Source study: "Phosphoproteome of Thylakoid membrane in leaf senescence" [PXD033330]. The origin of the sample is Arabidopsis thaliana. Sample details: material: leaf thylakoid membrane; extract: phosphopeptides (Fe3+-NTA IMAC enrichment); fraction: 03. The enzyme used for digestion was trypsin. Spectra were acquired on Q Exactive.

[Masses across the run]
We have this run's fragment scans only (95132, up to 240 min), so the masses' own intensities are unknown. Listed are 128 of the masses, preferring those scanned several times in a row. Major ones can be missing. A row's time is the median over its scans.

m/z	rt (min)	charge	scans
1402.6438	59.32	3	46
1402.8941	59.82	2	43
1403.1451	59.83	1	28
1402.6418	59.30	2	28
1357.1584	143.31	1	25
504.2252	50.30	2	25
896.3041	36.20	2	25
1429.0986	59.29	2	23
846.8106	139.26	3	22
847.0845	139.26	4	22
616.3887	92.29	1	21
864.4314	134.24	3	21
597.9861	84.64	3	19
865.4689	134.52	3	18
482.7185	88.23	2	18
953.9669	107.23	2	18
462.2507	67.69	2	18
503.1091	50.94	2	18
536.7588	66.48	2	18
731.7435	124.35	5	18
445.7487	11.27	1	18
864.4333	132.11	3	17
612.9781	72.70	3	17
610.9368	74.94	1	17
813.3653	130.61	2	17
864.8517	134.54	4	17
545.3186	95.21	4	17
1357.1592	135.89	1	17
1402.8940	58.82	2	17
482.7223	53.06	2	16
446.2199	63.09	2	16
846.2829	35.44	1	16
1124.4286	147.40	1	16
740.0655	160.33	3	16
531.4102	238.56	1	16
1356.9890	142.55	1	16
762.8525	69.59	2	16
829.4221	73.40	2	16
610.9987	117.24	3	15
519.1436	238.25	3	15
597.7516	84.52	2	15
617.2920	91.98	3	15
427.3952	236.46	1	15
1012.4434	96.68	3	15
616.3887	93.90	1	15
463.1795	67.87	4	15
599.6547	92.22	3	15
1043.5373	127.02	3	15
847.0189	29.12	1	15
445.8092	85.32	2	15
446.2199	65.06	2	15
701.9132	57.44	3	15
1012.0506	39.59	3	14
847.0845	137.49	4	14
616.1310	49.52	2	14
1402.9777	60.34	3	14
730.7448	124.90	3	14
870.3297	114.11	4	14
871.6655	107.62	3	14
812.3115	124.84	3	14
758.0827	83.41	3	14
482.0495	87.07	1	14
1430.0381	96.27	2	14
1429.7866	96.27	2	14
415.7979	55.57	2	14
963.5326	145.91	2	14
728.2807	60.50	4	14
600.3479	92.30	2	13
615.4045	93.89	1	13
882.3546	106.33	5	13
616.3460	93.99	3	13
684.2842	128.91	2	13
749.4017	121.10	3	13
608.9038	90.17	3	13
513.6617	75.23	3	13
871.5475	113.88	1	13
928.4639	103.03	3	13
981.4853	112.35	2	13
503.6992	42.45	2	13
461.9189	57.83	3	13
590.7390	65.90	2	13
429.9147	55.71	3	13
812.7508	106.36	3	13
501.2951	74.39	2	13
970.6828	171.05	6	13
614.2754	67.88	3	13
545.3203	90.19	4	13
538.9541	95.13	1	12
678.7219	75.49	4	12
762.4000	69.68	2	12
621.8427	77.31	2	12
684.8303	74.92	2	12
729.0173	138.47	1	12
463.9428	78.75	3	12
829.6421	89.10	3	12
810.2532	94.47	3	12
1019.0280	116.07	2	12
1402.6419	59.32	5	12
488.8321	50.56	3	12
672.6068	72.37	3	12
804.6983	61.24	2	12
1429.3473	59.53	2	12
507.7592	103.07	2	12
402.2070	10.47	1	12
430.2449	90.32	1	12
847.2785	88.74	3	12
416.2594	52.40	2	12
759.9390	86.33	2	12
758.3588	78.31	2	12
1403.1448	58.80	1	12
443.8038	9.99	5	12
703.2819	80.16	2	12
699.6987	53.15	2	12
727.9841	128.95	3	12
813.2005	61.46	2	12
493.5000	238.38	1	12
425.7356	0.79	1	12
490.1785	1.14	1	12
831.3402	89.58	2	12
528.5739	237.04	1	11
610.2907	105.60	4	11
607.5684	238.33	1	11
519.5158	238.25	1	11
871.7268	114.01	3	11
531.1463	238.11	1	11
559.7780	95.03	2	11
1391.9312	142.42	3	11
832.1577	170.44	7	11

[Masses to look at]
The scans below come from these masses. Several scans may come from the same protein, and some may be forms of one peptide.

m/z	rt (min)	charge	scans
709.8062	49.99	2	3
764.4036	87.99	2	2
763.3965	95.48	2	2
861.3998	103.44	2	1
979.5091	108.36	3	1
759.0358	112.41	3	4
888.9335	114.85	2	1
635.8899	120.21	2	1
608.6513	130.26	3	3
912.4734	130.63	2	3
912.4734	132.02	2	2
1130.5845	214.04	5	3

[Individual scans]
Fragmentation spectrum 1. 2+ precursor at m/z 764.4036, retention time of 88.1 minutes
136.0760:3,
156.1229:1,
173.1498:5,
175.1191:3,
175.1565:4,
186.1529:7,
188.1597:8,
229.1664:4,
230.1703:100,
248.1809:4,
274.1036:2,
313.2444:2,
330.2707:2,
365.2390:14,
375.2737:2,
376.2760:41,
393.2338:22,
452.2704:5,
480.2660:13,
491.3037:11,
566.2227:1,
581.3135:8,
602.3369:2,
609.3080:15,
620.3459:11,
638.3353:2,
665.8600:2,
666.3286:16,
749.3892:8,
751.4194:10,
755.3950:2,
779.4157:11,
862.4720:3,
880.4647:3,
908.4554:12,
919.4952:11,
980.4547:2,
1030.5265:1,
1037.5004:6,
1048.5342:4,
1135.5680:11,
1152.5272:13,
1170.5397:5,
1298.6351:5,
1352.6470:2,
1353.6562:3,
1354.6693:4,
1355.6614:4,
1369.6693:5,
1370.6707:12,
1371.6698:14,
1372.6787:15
First choice: [+229.1629]-YSEGLEEDK[+229.1629]
P(correct): 99%
Not ruled out: -
Source protein: Small ribosomal subunit protein uS3c (rps3, P56798)
Labelled peaks: 230.1703 -> whole tag; 376.2760 -> y1; 393.2338 -> b1; 666.3286 -> b4; 609.3080 -> b3; 365.2390 -> a1; 480.2660 -> b2; 1152.5272 -> b8; 908.4554 -> b6; 1135.5680 -> y8; 919.4952 -> y6; 779.4157 -> b5; 620.3459 -> y3; 491.3037 -> y2; 751.4194 -> a5; 581.3135 -> a3; 749.3892 -> y4; 1037.5004 -> b7; 452.2704 -> a2; 1048.5342 -> y7; 862.4720 -> y5; 880.4647 -> a6; 136.0760 -> imm(Y); 274.1036 -> SEG internal; 755.3950 -> precursor-H2O^2; 602.3369 -> y3-H2O; 638.3353 -> a4; 1030.5265 -> y7-H2O

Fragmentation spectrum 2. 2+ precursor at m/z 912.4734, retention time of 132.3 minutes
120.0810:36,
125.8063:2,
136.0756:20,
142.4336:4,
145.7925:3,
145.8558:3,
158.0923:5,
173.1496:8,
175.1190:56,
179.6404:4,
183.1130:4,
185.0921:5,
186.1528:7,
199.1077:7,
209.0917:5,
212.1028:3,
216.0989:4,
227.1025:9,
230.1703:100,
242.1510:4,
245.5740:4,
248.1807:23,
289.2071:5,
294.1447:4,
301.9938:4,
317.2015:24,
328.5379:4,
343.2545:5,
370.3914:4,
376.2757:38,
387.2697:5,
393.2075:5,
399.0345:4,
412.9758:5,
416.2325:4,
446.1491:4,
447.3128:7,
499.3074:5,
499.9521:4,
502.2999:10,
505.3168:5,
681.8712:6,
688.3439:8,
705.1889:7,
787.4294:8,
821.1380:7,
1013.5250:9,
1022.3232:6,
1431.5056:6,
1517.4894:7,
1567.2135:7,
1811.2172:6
First choice: [+229.1629]-SIS[+79.9663]ITPEIGDDIVR
P(correct): 50%
Not ruled out: [+229.1629]-SISIT[+79.9663]PEIGDDIVR 45%
Source protein: Uncharacterized protein F14P22.230 (F14P22.230, Q9M2F3)
Labelled peaks for the first candidate: 230.1703 -> whole tag; 175.1190 -> y1; 317.2015 -> b1; 502.2999 -> y4; 1013.5250 -> y9; 787.4294 -> y7; 499.3074 -> b3-H3PO4; 289.2071 -> a1; 387.2697 -> y3; 158.0923 -> y1-NH3

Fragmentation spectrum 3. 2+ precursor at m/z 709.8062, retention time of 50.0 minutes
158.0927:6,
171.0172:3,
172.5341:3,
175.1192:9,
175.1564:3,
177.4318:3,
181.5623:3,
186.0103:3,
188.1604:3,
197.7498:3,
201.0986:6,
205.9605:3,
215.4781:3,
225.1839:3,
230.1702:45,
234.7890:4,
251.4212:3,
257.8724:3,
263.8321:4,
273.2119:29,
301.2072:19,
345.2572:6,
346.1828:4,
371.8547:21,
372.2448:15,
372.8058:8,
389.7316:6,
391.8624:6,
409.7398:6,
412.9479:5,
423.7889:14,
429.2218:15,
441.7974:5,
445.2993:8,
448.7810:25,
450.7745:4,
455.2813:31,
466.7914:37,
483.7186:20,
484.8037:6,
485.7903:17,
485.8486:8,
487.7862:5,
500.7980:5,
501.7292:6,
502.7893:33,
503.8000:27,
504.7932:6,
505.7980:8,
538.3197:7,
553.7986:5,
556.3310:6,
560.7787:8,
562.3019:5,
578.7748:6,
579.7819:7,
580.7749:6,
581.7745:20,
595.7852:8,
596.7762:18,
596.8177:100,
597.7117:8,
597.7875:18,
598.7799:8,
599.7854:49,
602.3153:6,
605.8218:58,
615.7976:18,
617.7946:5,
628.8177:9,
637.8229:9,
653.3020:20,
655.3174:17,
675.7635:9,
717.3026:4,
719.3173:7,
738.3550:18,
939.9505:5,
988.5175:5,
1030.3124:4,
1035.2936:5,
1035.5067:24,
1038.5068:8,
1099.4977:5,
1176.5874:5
First choice: [+229.1629]-AAT[+79.9663]M[+15.9949]PEM[+15.9949]NGR
P(correct): 80%
Not ruled out: -
Source protein: BZIP protein, putative; 48652-45869 (At1g52320, Q9C824), if the peptide is right
Labelled peaks: 230.1702 -> whole tag; 455.2813 -> b3-H3PO4; 273.2119 -> a1; 301.2072 -> b1; 655.3174 -> y6-CH4SO; 429.2218 -> y4-CH4SO; 372.2448 -> b2; 175.1192 -> y1; 719.3173 -> y6; 602.3153 -> b4-H3PO4; 158.0927 -> y1-NH3; 346.1828 -> y3

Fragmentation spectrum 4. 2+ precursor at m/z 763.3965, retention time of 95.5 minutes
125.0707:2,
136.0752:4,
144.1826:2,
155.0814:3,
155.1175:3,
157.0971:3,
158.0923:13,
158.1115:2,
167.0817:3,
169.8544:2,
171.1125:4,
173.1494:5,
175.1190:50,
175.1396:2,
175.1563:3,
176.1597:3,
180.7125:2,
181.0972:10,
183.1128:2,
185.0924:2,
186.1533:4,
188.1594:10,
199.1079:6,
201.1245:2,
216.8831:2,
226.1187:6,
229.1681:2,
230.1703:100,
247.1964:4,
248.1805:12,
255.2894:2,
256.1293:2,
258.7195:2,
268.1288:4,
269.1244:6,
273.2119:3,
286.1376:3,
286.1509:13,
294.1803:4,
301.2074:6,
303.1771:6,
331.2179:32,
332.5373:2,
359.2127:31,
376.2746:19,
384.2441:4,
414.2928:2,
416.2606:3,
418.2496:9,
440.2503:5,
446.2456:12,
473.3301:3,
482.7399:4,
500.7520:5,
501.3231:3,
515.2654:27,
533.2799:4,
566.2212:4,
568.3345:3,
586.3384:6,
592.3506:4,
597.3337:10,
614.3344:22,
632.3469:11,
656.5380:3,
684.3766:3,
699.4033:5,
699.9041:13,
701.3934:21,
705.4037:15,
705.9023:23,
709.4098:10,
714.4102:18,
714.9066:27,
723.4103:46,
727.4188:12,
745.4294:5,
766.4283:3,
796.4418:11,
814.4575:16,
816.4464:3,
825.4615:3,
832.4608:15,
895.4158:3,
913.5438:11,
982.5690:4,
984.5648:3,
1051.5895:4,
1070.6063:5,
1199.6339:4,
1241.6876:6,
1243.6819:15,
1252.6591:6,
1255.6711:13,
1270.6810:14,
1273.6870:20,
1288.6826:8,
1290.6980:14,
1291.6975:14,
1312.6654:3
First choice: [+229.1629]-ESS[+79.9663]VLSPTLQR
P(correct): 80%
Not ruled out: [+229.1629]-ESSVLS[+79.9663]PTLQR 15%
Source protein: DnaJ protein ERDJ2B (ERDJ2B, F4JIN3)
Labelled peaks for the first candidate: 230.1703 -> whole tag; 175.1190 -> y1; 331.2179 -> a1; 359.2127 -> b1; 515.2654 -> b3-H3PO4; 714.9066 -> precursor-H3PO4^2+i; 614.3344 -> b4-H3PO4; 701.3934 -> y6; 714.4102 -> precursor-H3PO4^2; 814.4575 -> b6-H3PO4; 286.1509 -> y2-NH3; 158.0923 -> y1-NH3; 727.4188 -> b5-H3PO4; 446.2456 -> b2; 913.5438 -> y8; 597.3337 -> y5-NH3; 418.2496 -> a2; 303.1771 -> y2; 440.2503 -> PTLQ internal; 268.1288 -> SPT-H2O internal; 982.5690 -> y9-H3PO4; 286.1376 -> SPT internal; 416.2606 -> y3

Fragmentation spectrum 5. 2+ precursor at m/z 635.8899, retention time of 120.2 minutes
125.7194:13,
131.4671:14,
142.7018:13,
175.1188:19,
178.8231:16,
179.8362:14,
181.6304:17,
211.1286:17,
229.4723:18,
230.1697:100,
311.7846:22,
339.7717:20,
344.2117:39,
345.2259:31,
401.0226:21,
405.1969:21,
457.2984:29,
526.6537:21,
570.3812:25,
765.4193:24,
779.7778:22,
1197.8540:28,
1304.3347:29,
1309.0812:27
First choice: [+229.1629]-NILLNEGIR
P(correct): 70%
Not ruled out: -
Source protein: Photosystem II D2 protein (psbD, P56761), if the peptide is right
Labelled peaks: 230.1697 -> whole tag; 344.2117 -> b1; 345.2259 -> y3; 457.2984 -> b2; 570.3812 -> b3; 175.1188 -> y1

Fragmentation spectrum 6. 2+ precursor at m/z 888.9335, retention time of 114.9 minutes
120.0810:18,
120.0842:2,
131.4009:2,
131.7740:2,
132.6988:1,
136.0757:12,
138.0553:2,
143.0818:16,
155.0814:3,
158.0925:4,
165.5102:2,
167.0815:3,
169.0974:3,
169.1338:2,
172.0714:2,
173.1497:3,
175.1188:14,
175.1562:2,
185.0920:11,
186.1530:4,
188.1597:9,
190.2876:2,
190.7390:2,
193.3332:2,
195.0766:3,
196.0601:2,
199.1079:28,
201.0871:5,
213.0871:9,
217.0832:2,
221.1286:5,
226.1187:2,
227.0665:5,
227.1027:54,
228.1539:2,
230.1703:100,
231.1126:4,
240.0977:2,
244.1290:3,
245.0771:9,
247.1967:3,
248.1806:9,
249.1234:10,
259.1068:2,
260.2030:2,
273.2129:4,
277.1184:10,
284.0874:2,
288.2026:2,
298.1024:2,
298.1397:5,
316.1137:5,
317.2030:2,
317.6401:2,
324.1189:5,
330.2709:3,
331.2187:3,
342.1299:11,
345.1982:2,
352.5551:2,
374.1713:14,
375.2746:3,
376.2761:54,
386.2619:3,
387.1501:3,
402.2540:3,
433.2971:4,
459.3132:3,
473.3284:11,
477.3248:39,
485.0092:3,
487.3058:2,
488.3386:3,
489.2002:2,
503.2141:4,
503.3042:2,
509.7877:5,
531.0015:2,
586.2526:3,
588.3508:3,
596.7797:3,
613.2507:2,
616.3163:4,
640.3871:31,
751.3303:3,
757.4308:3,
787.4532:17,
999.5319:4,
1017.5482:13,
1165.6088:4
First choice: AAEDPEFETFYTK[+229.1629]
P(correct): 99%
Not ruled out: -
Source protein: Photosystem II D2 protein (psbD, P56761)
Labelled peaks: 230.1703 -> whole tag; 376.2761 -> y1; 477.3248 -> y2; 640.3871 -> y3; 120.0810 -> imm(F); 787.4532 -> y4; 143.0818 -> b2; 374.1713 -> PEF internal; 1017.5482 -> y6; 136.0757 -> imm(Y); 342.1299 -> EDP internal; 324.1189 -> EDP-H2O internal; 316.1137 -> AED internal; 503.2141 -> PEFE internal; 999.5319 -> y6-H2O; 459.3132 -> y2-H2O; 244.1290 -> a3; 751.3303 -> PEFETF internal; 387.1501 -> b4; 298.1024 -> AED-H2O internal; 613.2507 -> b6; 489.2002 -> DPEF internal

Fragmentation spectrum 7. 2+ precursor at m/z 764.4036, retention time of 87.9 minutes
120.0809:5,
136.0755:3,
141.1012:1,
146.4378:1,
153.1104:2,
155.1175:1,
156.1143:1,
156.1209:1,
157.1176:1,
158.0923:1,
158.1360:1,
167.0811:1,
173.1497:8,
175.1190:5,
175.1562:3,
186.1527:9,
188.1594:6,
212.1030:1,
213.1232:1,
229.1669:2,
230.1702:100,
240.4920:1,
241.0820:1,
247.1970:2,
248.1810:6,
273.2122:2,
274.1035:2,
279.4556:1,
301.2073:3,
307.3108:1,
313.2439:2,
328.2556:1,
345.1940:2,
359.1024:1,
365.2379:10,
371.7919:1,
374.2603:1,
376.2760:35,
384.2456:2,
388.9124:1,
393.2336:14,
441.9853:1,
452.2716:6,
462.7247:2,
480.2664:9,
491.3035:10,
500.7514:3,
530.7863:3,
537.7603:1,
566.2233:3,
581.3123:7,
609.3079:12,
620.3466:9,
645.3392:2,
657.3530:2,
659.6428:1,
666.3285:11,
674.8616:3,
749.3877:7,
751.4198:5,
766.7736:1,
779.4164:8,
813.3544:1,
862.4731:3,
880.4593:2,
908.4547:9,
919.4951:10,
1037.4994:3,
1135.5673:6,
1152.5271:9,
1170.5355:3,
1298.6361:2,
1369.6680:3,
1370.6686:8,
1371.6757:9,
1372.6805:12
The same precursor as scan 1 and at about the same time. The peaks in common include scan 1's b8, y1, y2, y3, y4, y5, y6 and y8.
First choice: [+229.1629]-YSEGLEEDK[+229.1629]
P(correct): 99%
Not ruled out: -
Source protein: Small ribosomal subunit protein uS3c (rps3, P56798)
Labelled peaks: 230.1702 -> whole tag; 376.2760 -> y1; 393.2336 -> b1; 609.3079 -> b3; 666.3285 -> b4; 919.4951 -> y6; 491.3035 -> y2; 365.2379 -> a1; 620.3466 -> y3; 908.4547 -> b6; 1152.5271 -> b8; 480.2664 -> b2; 779.4164 -> b5; 749.3877 -> y4; 581.3123 -> a3; 452.2716 -> a2; 1135.5673 -> y8; 751.4198 -> a5; 1037.4994 -> b7; 862.4731 -> y5; 136.0755 -> imm(Y); 880.4593 -> a6; 274.1035 -> SEG internal

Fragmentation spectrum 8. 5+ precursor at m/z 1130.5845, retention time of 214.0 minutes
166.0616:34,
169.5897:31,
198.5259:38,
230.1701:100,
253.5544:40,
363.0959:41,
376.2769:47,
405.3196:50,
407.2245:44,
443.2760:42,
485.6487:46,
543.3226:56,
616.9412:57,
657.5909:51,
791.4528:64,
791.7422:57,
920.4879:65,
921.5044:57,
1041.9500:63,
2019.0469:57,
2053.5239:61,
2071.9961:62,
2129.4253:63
First choice: none found

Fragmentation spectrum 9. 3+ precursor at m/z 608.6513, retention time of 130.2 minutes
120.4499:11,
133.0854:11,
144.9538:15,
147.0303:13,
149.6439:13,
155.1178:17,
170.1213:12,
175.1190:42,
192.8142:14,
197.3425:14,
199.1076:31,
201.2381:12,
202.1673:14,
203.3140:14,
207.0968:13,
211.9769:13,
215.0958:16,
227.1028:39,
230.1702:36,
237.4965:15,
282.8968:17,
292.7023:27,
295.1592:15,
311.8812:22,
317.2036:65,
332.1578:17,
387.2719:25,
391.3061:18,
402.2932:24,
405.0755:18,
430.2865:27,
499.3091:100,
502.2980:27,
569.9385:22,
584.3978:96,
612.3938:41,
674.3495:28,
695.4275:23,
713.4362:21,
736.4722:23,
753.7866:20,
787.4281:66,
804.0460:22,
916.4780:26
First choice: [+229.1629]-SIS[+79.9663]ITPEIGDDIVR
P(correct): 80%
Not ruled out: [+229.1629]-SISIT[+79.9663]PEIGDDIVR 15%
Source protein: Uncharacterized protein F14P22.230 (F14P22.230, Q9M2F3)
Labelled peaks for the first candidate: 499.3091 -> b3-H3PO4; 787.4281 -> y7; 317.2036 -> b1; 175.1190 -> y1; 612.3938 -> b4-H3PO4; 227.1028 -> PE internal; 230.1702 -> whole tag; 199.1076 -> TP internal; 674.3495 -> y6; 502.2980 -> y4; 430.2865 -> b2; 916.4780 -> y8; 387.2719 -> y3; 402.2932 -> a2; 713.4362 -> b5-H3PO4

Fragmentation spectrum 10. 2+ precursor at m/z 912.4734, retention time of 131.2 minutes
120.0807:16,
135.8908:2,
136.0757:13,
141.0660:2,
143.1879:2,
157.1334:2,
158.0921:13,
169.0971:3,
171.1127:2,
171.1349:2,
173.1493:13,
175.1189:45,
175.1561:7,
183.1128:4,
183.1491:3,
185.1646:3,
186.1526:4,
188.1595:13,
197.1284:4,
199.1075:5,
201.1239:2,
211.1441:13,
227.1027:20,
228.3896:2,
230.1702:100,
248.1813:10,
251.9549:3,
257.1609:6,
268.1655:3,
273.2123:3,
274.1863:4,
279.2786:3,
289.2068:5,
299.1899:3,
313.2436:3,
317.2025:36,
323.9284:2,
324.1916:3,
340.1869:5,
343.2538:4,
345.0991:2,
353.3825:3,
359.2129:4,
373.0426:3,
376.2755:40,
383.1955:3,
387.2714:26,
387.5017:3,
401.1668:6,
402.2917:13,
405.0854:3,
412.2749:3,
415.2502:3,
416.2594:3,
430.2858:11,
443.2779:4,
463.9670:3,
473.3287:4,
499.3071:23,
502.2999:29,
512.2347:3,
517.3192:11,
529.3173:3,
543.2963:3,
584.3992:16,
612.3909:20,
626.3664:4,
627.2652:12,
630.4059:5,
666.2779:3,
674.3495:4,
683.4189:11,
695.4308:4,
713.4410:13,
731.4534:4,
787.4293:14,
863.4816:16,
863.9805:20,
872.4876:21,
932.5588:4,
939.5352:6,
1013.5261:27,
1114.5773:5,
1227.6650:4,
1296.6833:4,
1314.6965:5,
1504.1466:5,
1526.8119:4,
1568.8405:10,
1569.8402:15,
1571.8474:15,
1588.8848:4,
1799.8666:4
First choice: [+229.1629]-SISIT[+79.9663]PEIGDDIVR
P(correct): 65%
Not ruled out: [+229.1629]-SIS[+79.9663]ITPEIGDDIVR 35%
Source protein: Uncharacterized protein F14P22.230 (F14P22.230, Q9M2F3)
Labelled peaks for the first candidate: 230.1702 -> whole tag; 175.1189 -> y1; 317.2025 -> b1; 502.2999 -> y4; 1013.5261 -> y9; 387.2714 -> y3; 499.3071 -> b3-H2O; 612.3909 -> b4-H2O; 863.9805 -> precursor-H3PO4^2+i; 863.4816 -> precursor-H3PO4^2; 787.4293 -> y7; 402.2917 -> a2; 158.0921 -> y1-NH3; 713.4410 -> b5-H3PO4; 627.2652 -> PEIGDD internal; 430.2858 -> b2; 517.3192 -> b3; 939.5352 -> b7-H3PO4; 257.1609 -> y2-NH3; 401.1668 -> IGDD internal; 340.1869 -> PEI internal; 630.4059 -> b4; 289.2068 -> a1; 1296.6833 -> y12-H3PO4; 274.1863 -> y2; 674.3495 -> y6; 512.2347 -> PEIGD internal; 412.2749 -> b2-H2O

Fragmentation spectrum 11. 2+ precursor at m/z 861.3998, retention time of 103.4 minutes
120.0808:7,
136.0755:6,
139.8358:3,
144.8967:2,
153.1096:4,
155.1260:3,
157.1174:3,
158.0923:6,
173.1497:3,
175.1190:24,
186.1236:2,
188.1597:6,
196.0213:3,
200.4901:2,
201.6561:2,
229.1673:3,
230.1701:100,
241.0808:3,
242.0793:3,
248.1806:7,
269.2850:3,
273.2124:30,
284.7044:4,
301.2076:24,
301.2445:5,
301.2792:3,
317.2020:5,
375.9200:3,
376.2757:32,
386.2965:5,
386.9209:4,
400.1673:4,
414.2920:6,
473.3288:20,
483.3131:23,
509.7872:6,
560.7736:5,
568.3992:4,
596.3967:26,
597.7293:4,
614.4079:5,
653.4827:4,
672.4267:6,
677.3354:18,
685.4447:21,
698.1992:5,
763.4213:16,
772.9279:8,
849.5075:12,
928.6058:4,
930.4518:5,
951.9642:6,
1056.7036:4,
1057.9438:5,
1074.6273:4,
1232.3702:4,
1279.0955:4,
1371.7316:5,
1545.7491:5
First choice: [+229.1629]-AIS[+79.9663]LPSS[+79.9663]PQNYR
P(correct): 80%
Not ruled out: [+229.1629]-AIS[+79.9663]LPS[+79.9663]SPQNYR 10%
Source protein: Uncharacterized protein F14P22.230 (F14P22.230, Q9M2F3)
Labelled peaks for the first candidate: 230.1701 -> whole tag; 273.2124 -> a1; 596.3967 -> b4-H3PO4; 175.1190 -> y1; 301.2076 -> b1; 483.3131 -> b3-H3PO4; 677.3354 -> y5; 158.0923 -> y1-NH3; 136.0755 -> imm(Y); 414.2920 -> b2; 930.4518 -> y8-H3PO4; 386.2965 -> a2

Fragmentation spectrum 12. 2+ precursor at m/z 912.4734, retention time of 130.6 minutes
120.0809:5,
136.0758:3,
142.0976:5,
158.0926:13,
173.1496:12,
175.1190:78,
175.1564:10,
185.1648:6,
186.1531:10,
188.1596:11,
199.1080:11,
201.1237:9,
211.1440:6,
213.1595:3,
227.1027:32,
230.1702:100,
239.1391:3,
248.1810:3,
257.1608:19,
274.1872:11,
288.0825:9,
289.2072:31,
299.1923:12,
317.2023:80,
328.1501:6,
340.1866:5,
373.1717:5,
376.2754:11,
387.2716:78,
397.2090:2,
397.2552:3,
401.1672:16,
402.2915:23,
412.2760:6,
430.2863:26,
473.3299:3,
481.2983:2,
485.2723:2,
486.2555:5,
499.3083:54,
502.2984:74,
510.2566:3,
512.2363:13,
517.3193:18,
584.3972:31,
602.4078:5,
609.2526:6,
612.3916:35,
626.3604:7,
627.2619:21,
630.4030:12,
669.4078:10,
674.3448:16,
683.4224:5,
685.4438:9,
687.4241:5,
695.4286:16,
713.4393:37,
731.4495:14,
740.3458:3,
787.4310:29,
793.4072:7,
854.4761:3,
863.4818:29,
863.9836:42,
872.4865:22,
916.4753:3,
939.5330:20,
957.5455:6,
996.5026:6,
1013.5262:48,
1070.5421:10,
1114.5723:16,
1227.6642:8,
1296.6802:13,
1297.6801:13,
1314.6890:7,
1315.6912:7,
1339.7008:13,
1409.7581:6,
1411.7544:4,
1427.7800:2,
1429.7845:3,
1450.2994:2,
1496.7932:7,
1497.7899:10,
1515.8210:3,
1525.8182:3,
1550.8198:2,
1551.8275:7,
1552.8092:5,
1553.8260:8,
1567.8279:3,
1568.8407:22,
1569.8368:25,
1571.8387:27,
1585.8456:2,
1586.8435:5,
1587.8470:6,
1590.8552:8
First choice: [+229.1629]-SIS[+79.9663]ITPEIGDDIVR
P(correct): 60%
Not ruled out: [+229.1629]-SISIT[+79.9663]PEIGDDIVR 35%
Source protein: Uncharacterized protein F14P22.230 (F14P22.230, Q9M2F3)
Labelled peaks for the first candidate: 230.1702 -> whole tag; 317.2023 -> b1; 387.2716 -> y3; 175.1190 -> y1; 502.2984 -> y4; 499.3083 -> b3-H3PO4; 1013.5262 -> y9; 863.9836 -> precursor-H3PO4^2+i; 713.4393 -> b5-H3PO4; 612.3916 -> b4-H3PO4; 227.1027 -> PE internal; 289.2072 -> a1; 863.4818 -> precursor-H3PO4^2; 787.4310 -> y7; 430.2863 -> b2; 402.2915 -> a2; 627.2619 -> PEIGDD internal; 939.5330 -> b7-H3PO4; 257.1608 -> y2-NH3; 401.1672 -> IGDD internal; 674.3448 -> y6; 1114.5723 -> y10; 158.0926 -> y1-NH3; 1339.7008 -> b11-H3PO4; 1297.6801 -> y12-H3PO4+i; 512.2363 -> PEIGD internal; 1296.6802 -> y12-H3PO4; 274.1872 -> y2; 199.1080 -> TP internal; 288.0825 -> GDD internal; 1227.6642 -> y11; 793.4072 -> b5-H2O; 185.1648 -> IV-CO internal; 1409.7581 -> y13-H3PO4; 412.2760 -> b2-H2O; 328.1501 -> TPE internal; 996.5026 -> y9-NH3; 340.1866 -> PEI internal; 213.1595 -> IV internal; 916.4753 -> y8; 485.2723 -> y4-NH3; 397.2090 -> PEIG internal

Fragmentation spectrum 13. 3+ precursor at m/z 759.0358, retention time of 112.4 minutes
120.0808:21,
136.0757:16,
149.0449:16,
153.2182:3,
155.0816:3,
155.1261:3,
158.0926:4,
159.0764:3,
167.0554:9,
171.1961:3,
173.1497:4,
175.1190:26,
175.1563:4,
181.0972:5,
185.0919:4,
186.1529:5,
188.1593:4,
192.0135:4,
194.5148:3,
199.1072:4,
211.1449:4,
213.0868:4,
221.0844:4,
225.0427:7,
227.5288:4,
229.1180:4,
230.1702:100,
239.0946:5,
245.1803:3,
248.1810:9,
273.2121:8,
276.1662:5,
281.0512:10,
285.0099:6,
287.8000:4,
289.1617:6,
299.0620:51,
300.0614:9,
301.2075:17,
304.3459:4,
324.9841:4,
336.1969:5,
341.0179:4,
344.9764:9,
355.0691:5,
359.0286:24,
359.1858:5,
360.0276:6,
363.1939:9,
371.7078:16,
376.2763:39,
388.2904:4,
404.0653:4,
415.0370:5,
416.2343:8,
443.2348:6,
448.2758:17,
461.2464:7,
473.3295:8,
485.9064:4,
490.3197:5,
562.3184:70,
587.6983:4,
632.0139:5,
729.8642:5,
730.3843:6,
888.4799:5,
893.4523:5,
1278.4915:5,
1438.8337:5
First choice: [+229.1629]-AFNPTQAEETYSM[+15.9949]VTANR
P(correct): 90%
Not ruled out: -
Source protein: Photosystem II D2 protein (psbD, P56761)
Labelled peaks: 230.1702 -> whole tag; 562.3184 -> b3; 175.1190 -> y1; 120.0808 -> imm(F); 448.2758 -> b2; 301.2075 -> b1; 136.0757 -> imm(Y); 273.2121 -> a1; 461.2464 -> y4; 443.2348 -> y4-H2O; 730.3843 -> y7-CH4SO; 289.1617 -> y2; 893.4523 -> y8-CH4SO; 888.4799 -> b6; 158.0926 -> y1-NH3

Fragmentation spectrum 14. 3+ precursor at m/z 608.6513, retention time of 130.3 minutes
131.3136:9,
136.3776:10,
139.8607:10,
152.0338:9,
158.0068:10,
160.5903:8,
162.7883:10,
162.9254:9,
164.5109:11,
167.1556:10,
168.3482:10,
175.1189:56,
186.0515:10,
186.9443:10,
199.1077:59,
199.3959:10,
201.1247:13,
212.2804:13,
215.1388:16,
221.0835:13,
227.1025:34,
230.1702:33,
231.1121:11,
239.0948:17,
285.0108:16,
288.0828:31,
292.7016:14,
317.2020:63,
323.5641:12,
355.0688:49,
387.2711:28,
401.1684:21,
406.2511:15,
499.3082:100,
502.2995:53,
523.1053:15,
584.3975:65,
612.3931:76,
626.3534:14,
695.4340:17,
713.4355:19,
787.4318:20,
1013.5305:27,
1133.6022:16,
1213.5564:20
First choice: [+229.1629]-SIS[+79.9663]ITPEIGDDIVR
P(correct): 85%
Not ruled out: [+229.1629]-SISIT[+79.9663]PEIGDDIVR 10%
Source protein: Uncharacterized protein F14P22.230 (F14P22.230, Q9M2F3)
Labelled peaks for the first candidate: 499.3082 -> b3-H3PO4; 612.3931 -> b4-H3PO4; 317.2020 -> b1; 199.1077 -> TP internal; 175.1189 -> y1; 502.2995 -> y4; 227.1025 -> PE internal; 230.1702 -> whole tag; 288.0828 -> GDD internal; 387.2711 -> y3; 1013.5305 -> y9; 401.1684 -> IGDD internal; 787.4318 -> y7; 713.4355 -> b5-H3PO4; 215.1388 -> IT internal

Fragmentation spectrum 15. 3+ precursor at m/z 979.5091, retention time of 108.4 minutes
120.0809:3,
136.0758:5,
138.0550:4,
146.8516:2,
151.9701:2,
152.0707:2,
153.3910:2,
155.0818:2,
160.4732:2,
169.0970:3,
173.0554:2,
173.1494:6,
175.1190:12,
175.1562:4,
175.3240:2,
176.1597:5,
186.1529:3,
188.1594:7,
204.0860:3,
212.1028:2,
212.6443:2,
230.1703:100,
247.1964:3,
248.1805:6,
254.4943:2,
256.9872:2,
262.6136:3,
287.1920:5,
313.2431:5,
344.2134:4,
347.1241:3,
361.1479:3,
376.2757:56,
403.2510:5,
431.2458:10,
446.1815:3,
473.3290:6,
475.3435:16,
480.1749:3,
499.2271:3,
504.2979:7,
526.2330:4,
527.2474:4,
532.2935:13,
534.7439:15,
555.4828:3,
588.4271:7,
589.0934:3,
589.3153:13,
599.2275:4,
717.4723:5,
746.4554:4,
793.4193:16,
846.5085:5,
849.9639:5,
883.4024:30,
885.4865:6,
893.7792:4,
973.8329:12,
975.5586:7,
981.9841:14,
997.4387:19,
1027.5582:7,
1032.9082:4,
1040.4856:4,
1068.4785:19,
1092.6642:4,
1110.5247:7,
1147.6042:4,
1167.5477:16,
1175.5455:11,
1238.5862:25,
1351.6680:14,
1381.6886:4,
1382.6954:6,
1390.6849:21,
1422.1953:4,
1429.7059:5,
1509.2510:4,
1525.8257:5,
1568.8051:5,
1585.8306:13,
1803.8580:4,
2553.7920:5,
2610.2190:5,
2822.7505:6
First choice: [+229.1629]-LPT[+79.9663]FDGNLALEGAVT[+79.9663]EADK[+229.1629]K[+229.1629]
P(correct): 90%
Not ruled out: -
Source protein: Uncharacterized protein (AXX17_ATUG01240, A0A178U8G1)
Labelled peaks: 230.1703 -> whole tag; 376.2757 -> y1; 883.4024 -> b5; 1238.5862 -> b9; 1167.5477 -> b8; 793.4193 -> y10^2; 1351.6680 -> b10; 1585.8306 -> y10; 973.8329 -> precursor-NH3^3; 1027.5582 -> y15^2; 885.4865 -> y12^2; 1568.8051 -> y10-NH3; 849.9639 -> y11^2; 120.0809 -> imm(F)

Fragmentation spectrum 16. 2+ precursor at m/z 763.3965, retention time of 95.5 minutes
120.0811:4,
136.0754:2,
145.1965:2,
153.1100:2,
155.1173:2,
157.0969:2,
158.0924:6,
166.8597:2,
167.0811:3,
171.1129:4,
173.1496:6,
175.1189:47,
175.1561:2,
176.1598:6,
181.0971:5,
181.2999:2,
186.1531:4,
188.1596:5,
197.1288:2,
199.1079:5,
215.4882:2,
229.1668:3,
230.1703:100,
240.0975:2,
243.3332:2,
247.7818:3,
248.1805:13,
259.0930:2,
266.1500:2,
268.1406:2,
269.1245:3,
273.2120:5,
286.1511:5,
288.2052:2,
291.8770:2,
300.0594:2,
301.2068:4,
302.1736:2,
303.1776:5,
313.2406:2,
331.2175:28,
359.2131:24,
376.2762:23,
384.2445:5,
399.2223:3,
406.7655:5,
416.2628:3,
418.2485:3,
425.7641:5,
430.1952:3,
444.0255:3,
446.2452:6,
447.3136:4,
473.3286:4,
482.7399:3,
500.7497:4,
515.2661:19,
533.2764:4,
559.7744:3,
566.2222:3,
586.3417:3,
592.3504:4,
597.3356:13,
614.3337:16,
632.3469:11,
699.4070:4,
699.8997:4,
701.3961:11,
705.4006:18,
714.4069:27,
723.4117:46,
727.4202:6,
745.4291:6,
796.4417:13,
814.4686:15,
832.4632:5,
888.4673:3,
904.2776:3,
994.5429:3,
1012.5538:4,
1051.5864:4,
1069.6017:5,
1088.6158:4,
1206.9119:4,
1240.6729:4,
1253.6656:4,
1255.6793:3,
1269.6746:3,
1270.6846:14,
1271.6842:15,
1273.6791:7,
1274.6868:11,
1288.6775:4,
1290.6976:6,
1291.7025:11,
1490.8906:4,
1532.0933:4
First choice: [+229.1629]-ESSVLS[+79.9663]PTLQR
P(correct): 55%
Not ruled out: [+229.1629]-ESSVLSPT[+79.9663]LQR 35%; [+229.1629]-ESS[+79.9663]VLSPTLQR 5%
Source protein: DnaJ protein ERDJ2B (ERDJ2B, F4JIN3)
Labelled peaks for the first candidate: 230.1703 -> whole tag; 175.1189 -> y1; 331.2175 -> a1; 714.4069 -> precursor-H3PO4^2; 359.2131 -> b1; 515.2661 -> b3-H2O; 614.3337 -> b4-H2O; 597.3356 -> y5-NH3; 632.3469 -> b4; 446.2452 -> b2; 727.4202 -> b5-H2O; 745.4291 -> b5; 158.0924 -> y1-NH3; 286.1511 -> y2-NH3; 1069.6017 -> y10-H3PO4; 303.1776 -> y2; 533.2764 -> b3; 1012.5538 -> b8-H3PO4; 416.2628 -> y3; 418.2485 -> a2

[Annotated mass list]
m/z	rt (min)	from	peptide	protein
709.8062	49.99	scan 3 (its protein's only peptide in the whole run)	[+229.1629]-AAT[+79.9663]M[+15.9949]PEM[+15.9949]NGR (uncertain)	BZIP protein, putative; 48652-45869 (Q9C824), if the peptide is right (rests on one peptide)
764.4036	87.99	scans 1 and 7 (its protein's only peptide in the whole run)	[+229.1629]-YSEGLEEDK[+229.1629]	rps3 (rests on one peptide)
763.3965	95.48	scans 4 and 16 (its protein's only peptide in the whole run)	[+229.1629]-ESS[+79.9663]VLSPTLQR (site uncertain)	ERDJ2B (rests on one peptide)
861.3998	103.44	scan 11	[+229.1629]-AIS[+79.9663]LPSS[+79.9663]PQNYR (site uncertain)	F14P22.230
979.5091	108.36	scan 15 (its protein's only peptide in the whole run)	[+229.1629]-LPT[+79.9663]FDGNLALEGAVT[+79.9663]EADK[+229.1629]K[+229.1629]	Uncharacterized protein (A0A178U8G1) (rests on one peptide)
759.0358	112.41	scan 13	[+229.1629]-AFNPTQAEETYSM[+15.9949]VTANR	psbD
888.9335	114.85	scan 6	AAEDPEFETFYTK[+229.1629]	psbD
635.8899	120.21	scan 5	[+229.1629]-NILLNEGIR (uncertain)	psbD, if the peptide is right
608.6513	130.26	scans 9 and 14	[+229.1629]-SIS[+79.9663]ITPEIGDDIVR (site uncertain)	F14P22.230
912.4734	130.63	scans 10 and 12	[+229.1629]-SISIT[+79.9663]PEIGDDIVR (site uncertain)	F14P22.230
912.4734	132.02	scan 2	[+229.1629]-SIS[+79.9663]ITPEIGDDIVR (site uncertain)	F14P22.230
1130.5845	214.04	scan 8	no label	-

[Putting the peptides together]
- Scans 2, 9, 10, 11, 12 and 14: 2 peptides of Uncharacterized protein F14P22.230 (F14P22.230, Q9M2F3). These scans cover residues 416-429 and 498-509 of its 816 residues.
- Scans 6 and 13: 2 peptides of Photosystem II D2 protein (psbD, P56761). These scans cover residues 235-252 and 306-318 of its 353 residues. Scan 5 may belong here too.